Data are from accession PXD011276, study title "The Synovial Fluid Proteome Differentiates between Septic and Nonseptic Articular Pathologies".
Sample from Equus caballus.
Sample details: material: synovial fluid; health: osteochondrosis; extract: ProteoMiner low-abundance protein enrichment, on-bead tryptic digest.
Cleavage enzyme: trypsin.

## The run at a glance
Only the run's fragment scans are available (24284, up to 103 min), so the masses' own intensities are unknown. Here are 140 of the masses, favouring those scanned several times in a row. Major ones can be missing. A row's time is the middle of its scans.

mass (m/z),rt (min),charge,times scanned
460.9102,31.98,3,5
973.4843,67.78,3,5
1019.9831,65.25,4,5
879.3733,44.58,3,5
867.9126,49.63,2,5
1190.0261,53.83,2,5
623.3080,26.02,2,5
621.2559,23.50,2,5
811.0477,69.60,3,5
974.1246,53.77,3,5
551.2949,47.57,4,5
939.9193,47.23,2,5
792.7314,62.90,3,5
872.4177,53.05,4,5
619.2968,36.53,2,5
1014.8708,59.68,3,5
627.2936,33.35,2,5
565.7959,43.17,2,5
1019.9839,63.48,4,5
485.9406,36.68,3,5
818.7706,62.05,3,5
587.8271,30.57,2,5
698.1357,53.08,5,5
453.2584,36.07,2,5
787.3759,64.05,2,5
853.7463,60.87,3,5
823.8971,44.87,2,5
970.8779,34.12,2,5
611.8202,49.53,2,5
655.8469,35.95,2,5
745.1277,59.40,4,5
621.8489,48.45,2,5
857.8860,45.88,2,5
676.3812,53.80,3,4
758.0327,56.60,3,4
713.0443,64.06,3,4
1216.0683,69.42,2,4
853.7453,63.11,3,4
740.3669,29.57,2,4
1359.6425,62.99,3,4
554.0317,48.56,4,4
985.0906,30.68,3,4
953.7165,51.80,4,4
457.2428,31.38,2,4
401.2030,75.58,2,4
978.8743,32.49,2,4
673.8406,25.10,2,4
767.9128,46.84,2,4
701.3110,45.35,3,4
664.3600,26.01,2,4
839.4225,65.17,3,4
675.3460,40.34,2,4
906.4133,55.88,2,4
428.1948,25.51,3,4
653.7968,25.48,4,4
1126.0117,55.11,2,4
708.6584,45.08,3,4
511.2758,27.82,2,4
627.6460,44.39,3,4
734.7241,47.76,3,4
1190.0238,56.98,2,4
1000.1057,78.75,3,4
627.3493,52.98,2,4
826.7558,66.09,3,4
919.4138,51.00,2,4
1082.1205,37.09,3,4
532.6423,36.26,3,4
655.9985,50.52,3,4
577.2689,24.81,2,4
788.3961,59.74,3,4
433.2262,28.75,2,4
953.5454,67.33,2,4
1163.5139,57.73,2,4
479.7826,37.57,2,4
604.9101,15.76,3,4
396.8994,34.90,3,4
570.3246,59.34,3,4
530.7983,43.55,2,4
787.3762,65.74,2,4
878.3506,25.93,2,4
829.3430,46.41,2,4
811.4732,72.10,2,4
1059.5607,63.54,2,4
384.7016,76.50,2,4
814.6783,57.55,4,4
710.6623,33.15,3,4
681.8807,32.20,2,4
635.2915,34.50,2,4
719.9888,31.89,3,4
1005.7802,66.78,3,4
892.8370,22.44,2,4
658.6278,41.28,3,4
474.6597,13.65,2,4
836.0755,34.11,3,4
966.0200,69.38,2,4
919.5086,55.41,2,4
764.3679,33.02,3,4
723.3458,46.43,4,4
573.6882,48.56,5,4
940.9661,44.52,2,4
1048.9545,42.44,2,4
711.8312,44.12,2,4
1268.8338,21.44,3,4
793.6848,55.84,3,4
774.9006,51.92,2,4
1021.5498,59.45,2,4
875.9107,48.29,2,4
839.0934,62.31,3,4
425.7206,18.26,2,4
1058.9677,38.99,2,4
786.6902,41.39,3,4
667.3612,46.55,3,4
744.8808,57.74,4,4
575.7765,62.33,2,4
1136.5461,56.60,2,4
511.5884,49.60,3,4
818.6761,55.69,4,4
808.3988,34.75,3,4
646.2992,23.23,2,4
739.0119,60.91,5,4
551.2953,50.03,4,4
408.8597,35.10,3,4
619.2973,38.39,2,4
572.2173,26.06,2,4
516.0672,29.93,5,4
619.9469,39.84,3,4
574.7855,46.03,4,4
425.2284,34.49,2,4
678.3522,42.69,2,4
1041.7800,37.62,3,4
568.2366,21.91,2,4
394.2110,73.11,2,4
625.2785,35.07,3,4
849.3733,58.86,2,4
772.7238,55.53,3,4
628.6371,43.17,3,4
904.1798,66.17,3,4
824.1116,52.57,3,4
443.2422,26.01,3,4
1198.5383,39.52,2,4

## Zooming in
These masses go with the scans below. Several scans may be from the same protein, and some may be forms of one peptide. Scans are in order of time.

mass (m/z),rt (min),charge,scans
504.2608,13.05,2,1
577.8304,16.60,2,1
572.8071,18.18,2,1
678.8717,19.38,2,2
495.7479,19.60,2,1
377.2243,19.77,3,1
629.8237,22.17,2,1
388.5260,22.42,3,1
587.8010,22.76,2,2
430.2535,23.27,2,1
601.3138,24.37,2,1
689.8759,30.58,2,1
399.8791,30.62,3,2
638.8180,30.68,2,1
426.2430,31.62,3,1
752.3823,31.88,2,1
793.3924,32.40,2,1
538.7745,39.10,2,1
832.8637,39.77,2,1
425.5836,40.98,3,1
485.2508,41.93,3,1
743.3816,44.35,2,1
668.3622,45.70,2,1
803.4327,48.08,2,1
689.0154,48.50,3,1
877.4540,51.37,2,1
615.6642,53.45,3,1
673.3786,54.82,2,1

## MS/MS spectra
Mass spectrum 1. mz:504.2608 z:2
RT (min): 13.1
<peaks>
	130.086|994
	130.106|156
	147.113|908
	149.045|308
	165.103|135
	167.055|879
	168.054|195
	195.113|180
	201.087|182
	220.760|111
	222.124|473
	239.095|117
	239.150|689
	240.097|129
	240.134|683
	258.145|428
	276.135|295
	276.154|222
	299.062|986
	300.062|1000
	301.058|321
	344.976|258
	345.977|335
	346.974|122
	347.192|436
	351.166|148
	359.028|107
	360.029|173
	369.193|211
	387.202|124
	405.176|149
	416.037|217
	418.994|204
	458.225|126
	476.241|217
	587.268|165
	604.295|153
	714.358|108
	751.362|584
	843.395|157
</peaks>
Peptide call: QKFQEAEK, probability 99%
Peaks accounted for: y1-17 at 130.086, y1 at 147.113, b2-18 at 239.150, b2-17 at 240.134, y6 at 751.362, y3 at 347.192, y2-18 at 258.145, internal FQ at 276.135, y2 at 276.154, internal EA at 201.087, y5-17 at 587.268, b7-18 at 843.395, y5 at 604.295, internal FQE at 405.176, y4-18 at 458.225, b3-17 at 387.202, b6-18 at 714.358

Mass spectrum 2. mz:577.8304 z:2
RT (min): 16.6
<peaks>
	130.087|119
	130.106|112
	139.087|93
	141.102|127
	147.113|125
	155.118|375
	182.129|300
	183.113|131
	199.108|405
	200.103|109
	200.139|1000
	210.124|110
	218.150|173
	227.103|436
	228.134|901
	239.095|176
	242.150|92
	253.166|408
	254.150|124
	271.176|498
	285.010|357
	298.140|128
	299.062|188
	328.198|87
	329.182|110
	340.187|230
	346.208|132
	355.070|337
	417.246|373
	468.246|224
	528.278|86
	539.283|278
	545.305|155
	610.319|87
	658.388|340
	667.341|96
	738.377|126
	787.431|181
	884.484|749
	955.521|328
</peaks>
Peptide call: AKAPELQAQAK, probability 99%
Peaks accounted for: b2 at 200.139, y8 at 884.484, b3 at 271.176, internal PE at 227.103, b3-18 at 253.166, internal PE-28 at 199.108, y4 at 417.246, y6 at 658.388, y9 at 955.521, b2-18 at 182.129, internal PELQA at 539.283, internal PEL at 340.187, internal PELQ at 468.246, y7 at 787.431, y2 at 218.150, y5 at 545.305, y3 at 346.208, b2-17 at 183.113, internal APE at 298.140, y1 at 147.113, b3-17 at 254.150, y1-17 at 130.087, y3-17 at 329.182, internal QA at 200.103, internal PELQAQ at 667.341, internal LQ at 242.150, y3-18 at 328.198, y5-17 at 528.278

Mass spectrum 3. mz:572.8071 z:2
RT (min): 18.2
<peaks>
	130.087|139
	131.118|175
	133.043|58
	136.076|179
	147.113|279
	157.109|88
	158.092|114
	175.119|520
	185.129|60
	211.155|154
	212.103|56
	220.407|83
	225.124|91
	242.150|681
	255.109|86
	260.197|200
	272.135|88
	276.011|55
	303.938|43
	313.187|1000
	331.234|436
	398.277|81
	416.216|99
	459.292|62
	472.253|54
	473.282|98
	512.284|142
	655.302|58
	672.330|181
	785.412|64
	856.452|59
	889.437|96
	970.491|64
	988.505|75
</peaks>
Peptide call: RVSEAELANR, probability 99%
Peaks accounted for: y1 at 175.119, b6 at 672.330, y1-17 at 158.092, y4 at 473.282, y8 at 889.437, y2-17 at 272.135, y1-18 at 157.109, y9 at 988.505, b7 at 785.412, b9 at 970.491, b8 at 856.452, b6-17 at 655.302, b4 at 472.253

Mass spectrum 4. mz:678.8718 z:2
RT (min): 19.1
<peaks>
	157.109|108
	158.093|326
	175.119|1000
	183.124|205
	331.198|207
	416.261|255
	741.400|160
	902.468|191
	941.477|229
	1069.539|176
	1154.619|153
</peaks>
Peptide call: RAQVSAQAEQLR, probability 90%
Peaks accounted for: y1 at 175.119, y1-17 at 158.093, y3 at 416.261, b9 at 941.477, y8 at 902.468, b10 at 1069.539, b7 at 741.400, y1-18 at 157.109

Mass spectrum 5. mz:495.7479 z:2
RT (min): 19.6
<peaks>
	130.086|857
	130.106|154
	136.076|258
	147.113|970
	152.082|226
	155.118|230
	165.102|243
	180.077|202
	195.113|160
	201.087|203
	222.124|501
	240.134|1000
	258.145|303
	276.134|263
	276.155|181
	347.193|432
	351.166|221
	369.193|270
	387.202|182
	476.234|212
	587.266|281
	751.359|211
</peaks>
Relative to scan 1, the neutral mass is about 17.03 Da lighter. The peaks in common include that scan's y1, y2, y3 and y6.
Peptide call: (-17.03)-QKFQEAEK, probability 99%
Peaks accounted for: b2 at 240.134, y1 at 147.113, y1-17 at 130.086, b2-18 at 222.124, y3 at 347.193, y2-18 at 258.145, y5-17 at 587.266, b3-18 at 369.193, internal FQ at 276.134, y4 at 476.234, y6 at 751.359, internal EA at 201.087, b3 at 387.202, y2 at 276.155

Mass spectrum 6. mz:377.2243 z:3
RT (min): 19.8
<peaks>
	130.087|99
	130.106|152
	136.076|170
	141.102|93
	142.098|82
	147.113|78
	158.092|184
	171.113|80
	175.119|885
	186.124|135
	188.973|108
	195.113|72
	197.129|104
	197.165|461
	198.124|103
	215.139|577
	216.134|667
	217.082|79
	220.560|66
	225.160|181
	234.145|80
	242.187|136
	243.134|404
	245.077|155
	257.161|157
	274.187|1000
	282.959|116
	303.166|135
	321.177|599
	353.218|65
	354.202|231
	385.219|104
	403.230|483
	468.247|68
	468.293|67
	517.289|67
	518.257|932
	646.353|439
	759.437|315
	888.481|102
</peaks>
Peptide call: KIELKDEVR, probability 99%
Peaks accounted for: y2 at 274.187, y4 at 518.257, y1 at 175.119, internal IE-28 at 215.139, y3 at 403.230, y5 at 646.353, internal IE at 243.134, y6 at 759.437, b3-17 at 354.202, y1-17 at 158.092, b2-17 at 225.160, y2-17 at 257.161, internal DE at 245.077, b2 at 242.187, y3-18 at 385.219, y7 at 888.481, b4-17^2 at 234.145, internal DE-28 at 217.082, b3-18 at 353.218

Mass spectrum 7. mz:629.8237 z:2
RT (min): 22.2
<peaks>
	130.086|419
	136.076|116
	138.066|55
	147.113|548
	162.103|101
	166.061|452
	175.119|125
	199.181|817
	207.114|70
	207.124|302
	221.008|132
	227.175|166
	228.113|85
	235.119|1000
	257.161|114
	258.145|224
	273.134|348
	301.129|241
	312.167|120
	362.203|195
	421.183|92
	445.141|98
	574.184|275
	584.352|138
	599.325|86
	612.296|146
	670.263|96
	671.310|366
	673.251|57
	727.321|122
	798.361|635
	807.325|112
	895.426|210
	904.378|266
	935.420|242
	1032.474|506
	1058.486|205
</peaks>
Peptide call: LLPHADEVSQK with a sodium ion in place of a proton (+21.982 Da); the site is not settled, probability 90%
Peaks accounted for: internal PH at 235.119, a2 at 199.181, y1 at 147.113, y9 at 1032.474, y1-17 at 130.086, internal PH-28 at 207.124, y8 at 935.420, y2-17 at 258.145, y3 at 362.203, b2 at 227.175, y5 at 612.296, y6 at 727.321, y2-18 at 257.161, internal PHAD at 421.183

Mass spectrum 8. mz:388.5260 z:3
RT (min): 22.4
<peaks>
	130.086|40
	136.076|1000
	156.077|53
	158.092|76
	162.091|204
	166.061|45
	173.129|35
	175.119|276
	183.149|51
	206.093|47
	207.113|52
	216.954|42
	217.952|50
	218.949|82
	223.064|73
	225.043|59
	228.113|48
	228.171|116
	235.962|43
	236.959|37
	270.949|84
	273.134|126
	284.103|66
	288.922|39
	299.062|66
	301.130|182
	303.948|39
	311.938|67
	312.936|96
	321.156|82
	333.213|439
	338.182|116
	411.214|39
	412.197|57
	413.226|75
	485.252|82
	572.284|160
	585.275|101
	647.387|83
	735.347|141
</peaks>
Peptide call: KYHYSFYR, probability 99%
Peaks accounted for: immonium Y at 136.076, y1 at 175.119, internal YH at 301.130, y4 at 572.284, y5 at 735.347, internal YH-28 at 273.134, y2 at 338.182, y2-17 at 321.156, y3 at 485.252, y1-17 at 158.092, b3-17 at 412.197, b3-18 at 411.214

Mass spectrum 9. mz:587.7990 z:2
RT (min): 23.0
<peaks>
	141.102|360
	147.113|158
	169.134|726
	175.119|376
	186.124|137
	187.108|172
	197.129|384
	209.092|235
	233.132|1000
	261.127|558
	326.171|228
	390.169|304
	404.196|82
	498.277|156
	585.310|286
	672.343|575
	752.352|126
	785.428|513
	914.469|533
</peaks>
Peptide call: M(+15.99)LELSSHVSR, probability 99%
Peaks accounted for: a2 at 233.132, y6 at 672.343, b2 at 261.127, y8 at 914.469, y7 at 785.428, b2-64 at 197.129, y1 at 175.119, b3 at 390.169, y5 at 585.310, b3-64 at 326.171, internal VS at 187.108, y4 at 498.277

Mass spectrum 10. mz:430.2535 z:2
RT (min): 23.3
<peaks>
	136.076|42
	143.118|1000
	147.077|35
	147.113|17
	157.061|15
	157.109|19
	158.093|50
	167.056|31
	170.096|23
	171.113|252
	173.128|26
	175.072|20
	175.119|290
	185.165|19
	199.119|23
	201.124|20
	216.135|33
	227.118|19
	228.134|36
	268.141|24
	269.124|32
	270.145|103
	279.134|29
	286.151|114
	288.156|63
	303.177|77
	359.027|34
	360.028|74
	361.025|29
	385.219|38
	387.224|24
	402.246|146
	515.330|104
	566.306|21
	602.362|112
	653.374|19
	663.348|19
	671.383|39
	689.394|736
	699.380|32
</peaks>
Peptide call: AVSSLVQR, probability 99%
Peaks accounted for: a2 at 143.118, y6 at 689.394, y1 at 175.119, b2 at 171.113, y3 at 402.246, y2-17 at 286.151, y5 at 602.362, y4 at 515.330, internal SSL-18 at 270.145, y2 at 303.177, internal SSL at 288.156, y1-17 at 158.093, y6-18 at 671.383, y3-17 at 385.219, internal VQ at 228.134, internal SS-28 at 147.077, internal SL-28 at 173.128, internal VSSL at 387.224, internal SL at 201.124, internal SS at 175.072, y1-18 at 157.109, internal SS-18 at 157.061

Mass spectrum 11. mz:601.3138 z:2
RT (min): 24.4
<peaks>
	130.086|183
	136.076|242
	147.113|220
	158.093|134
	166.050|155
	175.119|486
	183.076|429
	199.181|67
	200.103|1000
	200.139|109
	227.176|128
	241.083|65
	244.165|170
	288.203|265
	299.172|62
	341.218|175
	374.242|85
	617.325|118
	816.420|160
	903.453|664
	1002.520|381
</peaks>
Peptide call: AQVSAQAEQ(+0.98)LR, probability 95%
Peaks accounted for: b2 at 200.103, y8 at 903.453, y1 at 175.119, b2-17 at 183.076, y9 at 1002.520, y2 at 288.203, y7 at 816.420, y1-17 at 158.093, y5 at 617.325, b3 at 299.172

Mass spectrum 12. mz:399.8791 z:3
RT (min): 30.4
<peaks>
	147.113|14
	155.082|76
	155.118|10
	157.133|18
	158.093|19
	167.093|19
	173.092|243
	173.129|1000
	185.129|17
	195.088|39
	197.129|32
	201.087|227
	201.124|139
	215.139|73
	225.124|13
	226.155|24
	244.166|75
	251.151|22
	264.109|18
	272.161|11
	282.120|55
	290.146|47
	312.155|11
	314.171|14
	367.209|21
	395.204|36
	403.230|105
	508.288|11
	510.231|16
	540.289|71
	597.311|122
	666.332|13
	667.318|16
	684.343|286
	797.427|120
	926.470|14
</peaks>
Peptide call: SLAELSGHLDR, probability 99%
Peaks accounted for: a2 at 173.129, y6 at 684.343, internal AE-28 at 173.092, internal AE at 201.087, b2 at 201.124, y5 at 597.311, y7 at 797.427, y3 at 403.230, a3 at 244.166, y4 at 540.289, internal SGH at 282.120, y2 at 290.146, internal GH at 195.088, internal LSGH at 395.204, internal HL at 251.151, y1-17 at 158.093, internal GH-28 at 167.093, internal LA-28 at 157.133, internal SGH-18 at 264.109, internal LA at 185.129, y6-17 at 667.318, y8 at 926.470, internal LAE at 314.171, y6-18 at 666.332, b3 at 272.161

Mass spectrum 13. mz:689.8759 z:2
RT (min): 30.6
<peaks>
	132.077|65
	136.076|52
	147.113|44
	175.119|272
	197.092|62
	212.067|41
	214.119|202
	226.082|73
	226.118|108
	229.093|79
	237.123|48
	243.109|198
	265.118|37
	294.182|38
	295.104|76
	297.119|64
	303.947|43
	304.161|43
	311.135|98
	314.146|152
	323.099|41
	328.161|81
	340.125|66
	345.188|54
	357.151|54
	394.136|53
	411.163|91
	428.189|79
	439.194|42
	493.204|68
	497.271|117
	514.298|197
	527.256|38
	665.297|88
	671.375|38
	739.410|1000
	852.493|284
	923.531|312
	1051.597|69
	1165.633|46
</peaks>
Peptide call: VNNQALPQPIER, probability 99%
Peaks accounted for: y6 at 739.410, y8 at 923.531, y7 at 852.493, y1 at 175.119, b2 at 214.119, internal NQ at 243.109, y4 at 514.298, internal NQA at 314.146, y4-17 at 497.271, internal PQ at 226.118, b3-17 at 311.135, b3 at 328.161, internal NN at 229.093, internal NNQA at 428.189, y9 at 1051.597, b2-17 at 197.092, internal NNQ at 357.151, y10 at 1165.633, y2 at 304.161, b4-17 at 439.194, b5 at 527.256

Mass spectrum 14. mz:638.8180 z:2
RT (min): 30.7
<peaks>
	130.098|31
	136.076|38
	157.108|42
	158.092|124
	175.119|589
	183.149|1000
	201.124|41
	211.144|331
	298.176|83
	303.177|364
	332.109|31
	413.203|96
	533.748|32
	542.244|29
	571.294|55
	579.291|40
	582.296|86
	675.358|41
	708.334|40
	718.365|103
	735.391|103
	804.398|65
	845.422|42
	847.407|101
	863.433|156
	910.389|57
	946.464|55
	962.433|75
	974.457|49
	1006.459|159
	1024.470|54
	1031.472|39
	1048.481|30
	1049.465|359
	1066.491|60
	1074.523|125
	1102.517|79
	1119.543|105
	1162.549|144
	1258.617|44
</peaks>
Peptide call: PLSDEFREGAR, probability 99%
Peaks accounted for: a2 at 183.149, y1 at 175.119, y3 at 303.177, y9-17 at 1049.465, b2 at 211.144, y10-17 at 1162.549, a10 at 1074.523, y1-17 at 158.092, y6 at 735.391, y6-17 at 718.365, y7-17 at 847.407, b4 at 413.203, b3 at 298.176, b10 at 1102.517, y8-17 at 962.433, y9 at 1066.491, y5-17 at 571.294, a8 at 946.464, b8 at 974.457, y1-18 at 157.108, b7 at 845.422, internal LS at 201.124, b9 at 1031.472, y9^2 at 533.748, internal SDE at 332.109, y9-18 at 1048.481, b5 at 542.244

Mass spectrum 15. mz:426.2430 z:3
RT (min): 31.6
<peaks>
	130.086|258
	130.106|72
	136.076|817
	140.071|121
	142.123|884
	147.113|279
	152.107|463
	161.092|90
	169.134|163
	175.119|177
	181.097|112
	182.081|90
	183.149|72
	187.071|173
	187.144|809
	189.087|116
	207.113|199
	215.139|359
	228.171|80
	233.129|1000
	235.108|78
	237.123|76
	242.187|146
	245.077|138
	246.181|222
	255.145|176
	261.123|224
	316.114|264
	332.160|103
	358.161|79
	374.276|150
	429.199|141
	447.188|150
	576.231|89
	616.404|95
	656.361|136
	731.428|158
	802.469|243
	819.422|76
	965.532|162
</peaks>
Peptide call: LTPYADELKVK, probability 99%
Peaks accounted for: immonium Y at 136.076, a2 at 187.144, b2 at 215.139, y1 at 147.113, internal ADE at 316.114, y1-17 at 130.086, y7 at 802.469, y2 at 246.181, y8 at 965.532, y6 at 731.428, internal PYAD at 447.188, y3 at 374.276, internal ADEL at 429.199, internal PYA at 332.160, y5 at 616.404, internal PYADE at 576.231, y2-18 at 228.171, internal DEL at 358.161

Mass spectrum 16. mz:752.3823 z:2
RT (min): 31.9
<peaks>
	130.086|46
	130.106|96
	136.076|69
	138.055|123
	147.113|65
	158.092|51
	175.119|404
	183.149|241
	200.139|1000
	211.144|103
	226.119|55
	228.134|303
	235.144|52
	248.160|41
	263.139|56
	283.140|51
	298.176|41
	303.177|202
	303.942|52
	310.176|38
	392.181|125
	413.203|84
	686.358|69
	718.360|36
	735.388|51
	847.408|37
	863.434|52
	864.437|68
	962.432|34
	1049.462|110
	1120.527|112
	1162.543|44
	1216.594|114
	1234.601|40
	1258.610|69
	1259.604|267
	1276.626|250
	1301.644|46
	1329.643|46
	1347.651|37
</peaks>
Relative to scan 14, this peptide measures about 227.13 Da heavier. Recurring here: scan 14's y1, y3 and y6. Shifted by that mass: scan 14's b9 to 1258.610 (b11 here), b10 to 1329.643 (b12 here).
Peptide call: (+57.02)-VAPLSDEFREGAR, probability 85%
Peaks accounted for: a2 at 200.139, y1 at 175.119, b2 at 228.134, y11-17 at 1259.604, y11 at 1276.626, internal PL-28 at 183.149, y3 at 303.177, y9-17 at 1049.462, internal PL at 211.144, internal PLSD at 413.203, b11 at 1258.610, y7 at 864.437, y6 at 735.388, y1-17 at 158.092, b12 at 1329.643, a12 at 1301.644, y10-17 at 1162.543, internal PLS at 298.176, y12 at 1347.651, y7-17 at 847.408, y6-17 at 718.360, y8-17 at 962.432

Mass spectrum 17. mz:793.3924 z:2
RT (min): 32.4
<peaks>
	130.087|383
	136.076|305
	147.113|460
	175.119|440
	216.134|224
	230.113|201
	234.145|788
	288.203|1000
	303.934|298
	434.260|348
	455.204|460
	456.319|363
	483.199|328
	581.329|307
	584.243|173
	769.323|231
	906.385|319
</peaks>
Peptide call: (-17.03)-QAYHTANHVFSLSK, probability 99%
Peaks accounted for: y2 at 234.145, y1 at 147.113, a4 at 455.204, y1-17 at 130.087, y4 at 434.260, b4 at 483.199, b8 at 906.385, y5 at 581.329, immonium Y at 136.076, b7 at 769.323, y2-18 at 216.134, b5 at 584.243

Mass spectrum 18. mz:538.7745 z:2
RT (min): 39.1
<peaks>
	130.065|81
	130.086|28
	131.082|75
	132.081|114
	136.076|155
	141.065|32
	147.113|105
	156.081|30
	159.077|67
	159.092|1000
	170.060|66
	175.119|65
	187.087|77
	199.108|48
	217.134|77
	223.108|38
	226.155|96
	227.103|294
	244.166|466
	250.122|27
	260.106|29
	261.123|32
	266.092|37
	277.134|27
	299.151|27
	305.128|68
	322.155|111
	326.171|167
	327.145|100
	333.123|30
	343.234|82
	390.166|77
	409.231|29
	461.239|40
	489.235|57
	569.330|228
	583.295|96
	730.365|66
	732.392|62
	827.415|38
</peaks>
Peptide call: GTWYPEVPK, probability 99%
Peaks accounted for: immonium W at 159.092, y2 at 244.166, internal PE at 227.103, y5 at 569.330, internal PEV at 326.171, immonium Y at 136.076, y1 at 147.113, b3-18 at 327.145, y2-18 at 226.155, y3 at 343.234, internal YPE at 390.166, a2 at 131.082, b2 at 159.077, y6 at 732.392, internal YPEV at 489.235, internal PE-28 at 199.108, internal YP at 261.123, b2-18 at 141.065, y1-17 at 130.086

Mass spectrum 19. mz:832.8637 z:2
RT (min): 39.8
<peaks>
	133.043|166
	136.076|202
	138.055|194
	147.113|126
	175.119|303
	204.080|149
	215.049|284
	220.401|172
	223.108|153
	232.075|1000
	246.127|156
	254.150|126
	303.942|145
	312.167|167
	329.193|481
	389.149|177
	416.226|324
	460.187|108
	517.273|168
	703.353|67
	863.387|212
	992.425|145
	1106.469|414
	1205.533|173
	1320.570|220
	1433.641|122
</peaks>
Peptide call: AC(+57.02)IDVNEC(+57.02)WTSPGR, probability 99%
Peaks accounted for: b2 at 232.075, y3 at 329.193, y9 at 1106.469, y4 at 416.226, y1 at 175.119, y11 at 1320.570, y7 at 863.387, internal C(+57.02)ID at 389.149, y10 at 1205.533, y5 at 517.273, y3-17 at 312.167, immonium C(cam) at 133.043, a2 at 204.080, y8 at 992.425, y12 at 1433.641, b4 at 460.187, y6 at 703.353

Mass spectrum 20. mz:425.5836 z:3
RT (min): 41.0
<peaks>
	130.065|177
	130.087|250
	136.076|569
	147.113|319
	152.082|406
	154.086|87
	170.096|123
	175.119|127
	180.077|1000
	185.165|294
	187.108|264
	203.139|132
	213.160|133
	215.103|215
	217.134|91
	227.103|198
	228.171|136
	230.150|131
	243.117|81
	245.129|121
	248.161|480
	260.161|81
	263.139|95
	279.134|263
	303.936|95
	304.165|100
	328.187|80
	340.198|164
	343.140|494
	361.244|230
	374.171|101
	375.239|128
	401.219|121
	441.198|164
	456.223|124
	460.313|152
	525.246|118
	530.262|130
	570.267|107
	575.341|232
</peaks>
Peptide call: VKFPEVDVLTK, probability 99%
Peaks accounted for: y2 at 248.161, y1 at 147.113, y1-17 at 130.087, y5 at 575.341, y3 at 361.244, internal PEVD at 441.198, y4 at 460.313, b2 at 228.171, y2-18 at 230.150, b3 at 375.239, internal FPE at 374.171, internal DVL at 328.187

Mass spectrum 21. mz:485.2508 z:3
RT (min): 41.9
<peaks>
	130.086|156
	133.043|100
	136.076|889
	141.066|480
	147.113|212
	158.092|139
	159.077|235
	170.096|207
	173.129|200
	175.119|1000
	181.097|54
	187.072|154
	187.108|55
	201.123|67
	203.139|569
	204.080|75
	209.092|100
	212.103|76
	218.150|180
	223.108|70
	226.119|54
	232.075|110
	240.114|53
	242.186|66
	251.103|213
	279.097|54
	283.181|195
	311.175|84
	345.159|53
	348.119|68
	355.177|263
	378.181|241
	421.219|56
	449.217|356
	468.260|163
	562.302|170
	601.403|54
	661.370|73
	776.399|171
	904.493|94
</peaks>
Peptide call: ADYSLKDVLAC(+57.02)AK, probability 99%
Peaks accounted for: immonium Y at 136.076, y4 at 449.217, y3 at 378.181, a2 at 159.077, y1 at 147.113, y2 at 218.150, y7 at 776.399, y5 at 562.302, y1-17 at 130.086, b2 at 187.072, immonium C(cam) at 133.043, y8 at 904.493, y6 at 661.370, y2-17 at 201.123, internal LAC(+57.02) at 345.159

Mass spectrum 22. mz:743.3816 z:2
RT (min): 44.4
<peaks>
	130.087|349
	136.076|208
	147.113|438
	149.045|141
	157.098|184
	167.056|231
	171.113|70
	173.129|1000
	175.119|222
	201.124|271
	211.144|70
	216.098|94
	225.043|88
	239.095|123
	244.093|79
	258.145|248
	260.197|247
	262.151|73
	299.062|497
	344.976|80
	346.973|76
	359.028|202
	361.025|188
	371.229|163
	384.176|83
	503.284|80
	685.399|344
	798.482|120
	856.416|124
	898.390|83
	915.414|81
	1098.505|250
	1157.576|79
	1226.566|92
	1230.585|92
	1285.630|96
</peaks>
Peptide call: SLGASLTPYADQLK + a sodium ion in place of a proton (+21.982 Da) (site open), probability 90%
Peaks accounted for: a2 at 173.129, y1 at 147.113, y1-17 at 130.087, b2 at 201.124, b11 at 1098.505, b3 at 258.145, y2 at 260.197, immonium Y at 136.076, y3-17 at 371.229, y7 at 856.416, y12 at 1285.630, internal GAS at 216.098, b12 at 1226.566, y10 at 1157.576, internal LG at 171.113

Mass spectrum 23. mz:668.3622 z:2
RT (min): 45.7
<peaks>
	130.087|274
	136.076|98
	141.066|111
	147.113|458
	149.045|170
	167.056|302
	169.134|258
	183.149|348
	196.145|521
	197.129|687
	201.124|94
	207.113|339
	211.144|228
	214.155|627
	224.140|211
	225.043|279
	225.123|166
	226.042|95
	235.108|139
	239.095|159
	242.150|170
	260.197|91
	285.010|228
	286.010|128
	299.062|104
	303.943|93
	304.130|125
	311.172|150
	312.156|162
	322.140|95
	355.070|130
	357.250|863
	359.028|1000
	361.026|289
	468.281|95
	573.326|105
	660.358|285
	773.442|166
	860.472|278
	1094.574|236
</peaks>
Peptide call: QLSFSLSSEPIK, probability 99%
Peaks accounted for: y3 at 357.250, a2 at 214.155, y1 at 147.113, internal PI-28 at 183.149, internal SF-28 at 207.113, y6 at 660.358, y8 at 860.472, y1-17 at 130.087, y10 at 1094.574, internal PI at 211.144, b2-18 at 224.140, b2 at 242.150, y7 at 773.442, b2-17 at 225.123, b3-17 at 312.156, b3-18 at 311.172, internal SF at 235.108, internal SFS-18 at 304.130, y5 at 573.326, internal SFS at 322.140, y4-18 at 468.281, internal LS at 201.124, y2 at 260.197

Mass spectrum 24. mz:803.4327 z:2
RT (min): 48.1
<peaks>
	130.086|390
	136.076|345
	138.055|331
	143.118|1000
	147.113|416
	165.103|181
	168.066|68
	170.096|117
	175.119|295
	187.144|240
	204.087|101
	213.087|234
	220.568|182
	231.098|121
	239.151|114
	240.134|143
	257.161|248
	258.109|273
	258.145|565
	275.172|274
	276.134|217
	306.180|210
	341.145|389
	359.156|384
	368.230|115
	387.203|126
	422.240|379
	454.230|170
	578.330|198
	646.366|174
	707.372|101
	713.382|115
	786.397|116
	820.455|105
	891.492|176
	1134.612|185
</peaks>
Peptide call: GAETIDKALEGVFQK, probability 90%
Peaks accounted for: y2-17 at 258.145, y1 at 147.113, y1-17 at 130.086, b4-18 at 341.145, b4 at 359.156, y3 at 422.240, y2 at 275.172, b3 at 258.109, y2-18 at 257.161, internal ET-18 at 213.087, internal FQ at 276.134, y5 at 578.330, y10 at 1134.612, y8 at 891.492, b5-18 at 454.230, internal ET at 231.098, b8 at 786.397, y7 at 820.455, y6 at 707.372

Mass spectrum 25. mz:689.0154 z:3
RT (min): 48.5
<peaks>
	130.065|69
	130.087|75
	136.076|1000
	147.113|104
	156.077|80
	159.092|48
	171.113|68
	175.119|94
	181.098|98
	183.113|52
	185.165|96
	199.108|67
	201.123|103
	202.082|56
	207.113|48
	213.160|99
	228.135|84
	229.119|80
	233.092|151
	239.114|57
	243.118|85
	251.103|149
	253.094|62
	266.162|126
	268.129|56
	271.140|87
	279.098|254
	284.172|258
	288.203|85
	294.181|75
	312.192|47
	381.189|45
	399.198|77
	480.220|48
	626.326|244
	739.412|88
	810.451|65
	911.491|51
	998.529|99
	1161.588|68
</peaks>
Peptide call: YDLNSPTLYSTAIGAVDHK, probability 99%
Peaks accounted for: immonium Y at 136.076, y2 at 284.172, b2 at 279.098, y6 at 626.326, a2 at 251.103, y2-18 at 266.162, y1 at 147.113, internal DL-28 at 201.123, y10 at 998.529, internal PT-18 at 181.098, y7 at 739.412, internal LN at 228.135, internal DL at 229.119, y3 at 399.198, y1-17 at 130.087, internal PTL-18 at 294.181, y11 at 1161.588, internal IG at 171.113, internal PT at 199.108, y8 at 810.451, internal DH at 253.094, internal NS at 202.082, y9 at 911.491, internal PTL at 312.192, y3-18 at 381.189

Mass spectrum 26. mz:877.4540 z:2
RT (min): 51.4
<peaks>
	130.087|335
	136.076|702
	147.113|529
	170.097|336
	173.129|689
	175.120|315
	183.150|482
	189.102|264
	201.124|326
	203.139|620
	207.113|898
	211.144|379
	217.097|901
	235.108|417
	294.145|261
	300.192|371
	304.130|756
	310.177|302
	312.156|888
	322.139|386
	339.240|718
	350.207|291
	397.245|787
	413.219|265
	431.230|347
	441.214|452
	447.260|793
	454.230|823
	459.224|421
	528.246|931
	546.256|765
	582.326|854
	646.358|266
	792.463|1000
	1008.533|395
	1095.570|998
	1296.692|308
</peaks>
Peptide call: (-17.03)-QLSFSLSSEPIKGSYK, probability 99%
Peaks accounted for: y7 at 792.463, y10 at 1095.570, b5-18 at 528.246, internal SF-18 at 217.097, b2-18 at 207.113, b3 at 312.156, y5 at 582.326, y4 at 454.230, b5 at 546.256, internal SFS-18 at 304.130, internal PIK at 339.240, immonium Y at 136.076, internal LS-28 at 173.129, y1 at 147.113, internal PI-28 at 183.150, b4-18 at 441.214, b4 at 459.224, internal SF at 235.108, y9 at 1008.533, internal SFS at 322.139, internal PI at 211.144, a4 at 431.230, y1-17 at 130.087, internal LS at 201.124, y2 at 310.177, internal PIKGSY at 646.358, b3-18 at 294.145

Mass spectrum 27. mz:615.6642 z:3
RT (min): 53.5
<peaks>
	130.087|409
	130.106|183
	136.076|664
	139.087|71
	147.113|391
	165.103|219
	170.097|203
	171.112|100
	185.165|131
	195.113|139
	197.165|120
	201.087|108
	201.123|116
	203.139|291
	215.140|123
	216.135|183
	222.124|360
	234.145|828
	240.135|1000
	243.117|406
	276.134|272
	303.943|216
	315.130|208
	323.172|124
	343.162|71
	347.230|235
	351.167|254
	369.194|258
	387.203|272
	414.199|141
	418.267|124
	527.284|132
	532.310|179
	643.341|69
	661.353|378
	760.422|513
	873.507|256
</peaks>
Compared with scan 5, this peptide measures about 854.49 Da heavier. Recurring here: that scan's b2, b3 and y1.
Peptide call: (-17.03)-QKFQEAEKLVENALSK, probability 99%
Peaks accounted for: b2 at 240.135, y2 at 234.145, y7 at 760.422, y1-17 at 130.087, y1 at 147.113, y6 at 661.353, b2-18 at 222.124, internal FQ at 276.134, b3 at 387.203, b3-18 at 369.194, y8 at 873.507, y3 at 347.230, internal ENA at 315.130, y2-18 at 216.135, y5 at 532.310, internal VENA at 414.199, y4 at 418.267, y4-17^2 at 201.123, internal EA at 201.087, internal VEN at 343.162, y6-18 at 643.341

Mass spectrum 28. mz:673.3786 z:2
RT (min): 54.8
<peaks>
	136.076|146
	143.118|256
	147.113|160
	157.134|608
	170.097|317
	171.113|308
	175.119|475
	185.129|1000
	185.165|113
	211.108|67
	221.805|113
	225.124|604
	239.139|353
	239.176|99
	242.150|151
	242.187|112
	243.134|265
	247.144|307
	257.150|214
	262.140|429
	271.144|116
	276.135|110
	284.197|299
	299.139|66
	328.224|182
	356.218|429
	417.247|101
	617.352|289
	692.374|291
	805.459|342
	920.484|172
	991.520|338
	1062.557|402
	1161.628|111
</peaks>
Peptide call: IAVAADLFQLER, probability 99%
Peaks accounted for: b2 at 185.129, a2 at 157.134, internal LE-18 at 225.124, y1 at 175.119, y9 at 1062.557, y6 at 805.459, y8 at 991.520, internal AV at 171.113, b3 at 284.197, y5 at 692.374, internal LE at 243.134, internal AV-28 at 143.118, y7 at 920.484, internal QL at 242.150, y10 at 1161.628, internal FQ at 276.135, y3 at 417.247

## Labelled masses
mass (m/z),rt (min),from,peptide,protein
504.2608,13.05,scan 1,QKFQEAEK,BPIFA2
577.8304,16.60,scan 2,AKAPELQAQAK,a variant or close relative of APOA2
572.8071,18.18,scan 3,RVSEAELANR,FBLN2
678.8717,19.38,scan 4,RAQVSAQAEQLR,APOA4
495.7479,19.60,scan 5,(-17.03)-QKFQEAEK,BPIFA2
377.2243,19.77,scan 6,KIELKDEVR,APOB
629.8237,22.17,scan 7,"LLPHADEVSQK, carrying a sodium ion in place of a proton (+21.982 Da) at an undetermined site",APOA4
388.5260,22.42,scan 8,KYHYSFYR,A2M
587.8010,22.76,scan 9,M(+15.99)LELSSHVSR,A2M
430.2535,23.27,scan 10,AVSSLVQR,BPIFA2
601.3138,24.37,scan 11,AQVSAQAEQ(+0.98)LR,APOA4
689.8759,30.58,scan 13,VNNQALPQPIER,IGHM
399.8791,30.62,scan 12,SLAELSGHLDR,APOA4
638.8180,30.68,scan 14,PLSDEFREGAR,APOA1
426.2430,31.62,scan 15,LTPYADELKVK,APOA4
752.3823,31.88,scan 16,(+57.02)-VAPLSDEFREGAR,APOA1
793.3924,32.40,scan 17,(-17.03)-QAYHTANHVFSLSK,A2M
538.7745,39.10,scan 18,GTWYPEVPK,Sushi domain-containing protein (F6YWC0)
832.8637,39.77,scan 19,AC(+57.02)IDVNEC(+57.02)WTSPGR,FBLN2
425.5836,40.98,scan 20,VKFPEVDVLTK,APOB
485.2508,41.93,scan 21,ADYSLKDVLAC(+57.02)AK,C8B
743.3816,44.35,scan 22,SLGASLTPYADQLK + a sodium ion in place of a proton (+21.982 Da) (site open),APOA4
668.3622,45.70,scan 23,QLSFSLSSEPIK,A2M
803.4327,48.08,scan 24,GAETIDKALEGVFQK,BPIFA2
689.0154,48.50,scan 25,YDLNSPTLYSTAIGAVDHK,APOB
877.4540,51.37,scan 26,(-17.03)-QLSFSLSSEPIKGSYK,A2M
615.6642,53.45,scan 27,(-17.03)-QKFQEAEKLVENALSK,BPIFA2
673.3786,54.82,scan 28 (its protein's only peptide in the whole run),IAVAADLFQLER,GAS6 (rests on one peptide)

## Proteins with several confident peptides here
- Scans 1, 5, 10, 24 and 27: 4 peptides of BPI fold containing family A member 2 (BPIFA2, F7DU87). These scans cover residues 43-57, 76-91 and 207-214 of its 249 residues.
- Scans 3 and 19: 2 peptides of Fibulin-2 (FBLN2, F6YCN2). These scans cover residues 575-584 and 944-957 of its 1230 residues.
- Scans 4, 7, 11, 12, 15 and 22: 6 peptides of Apolipoprotein A-IV (APOA4, A0A5F5PEE6). These scans cover residues 113-123, 143-154, 174-187, 201-211 and 288-298 of its 381 residues.
- Scans 6, 20 and 25: 3 peptides of Apolipoprotein B (APOB, A0A3Q2HRX3). These scans cover residues 528-536, 3454-3472 and 3781-3791 of its 4562 residues.
- Scans 8, 9, 17, 23 and 26: 5 peptides of Alpha-2-macroglobulin (A2M, F6QAD8). These scans cover residues 189-204, 271-278, 445-458 and 1393-1402 of its 1467 residues.
- Scans 14 and 16: 2 peptides of Apolipoprotein A-I (APOA1, A0A3Q2KK07). These scans cover residues 120-132 of its 244 residues.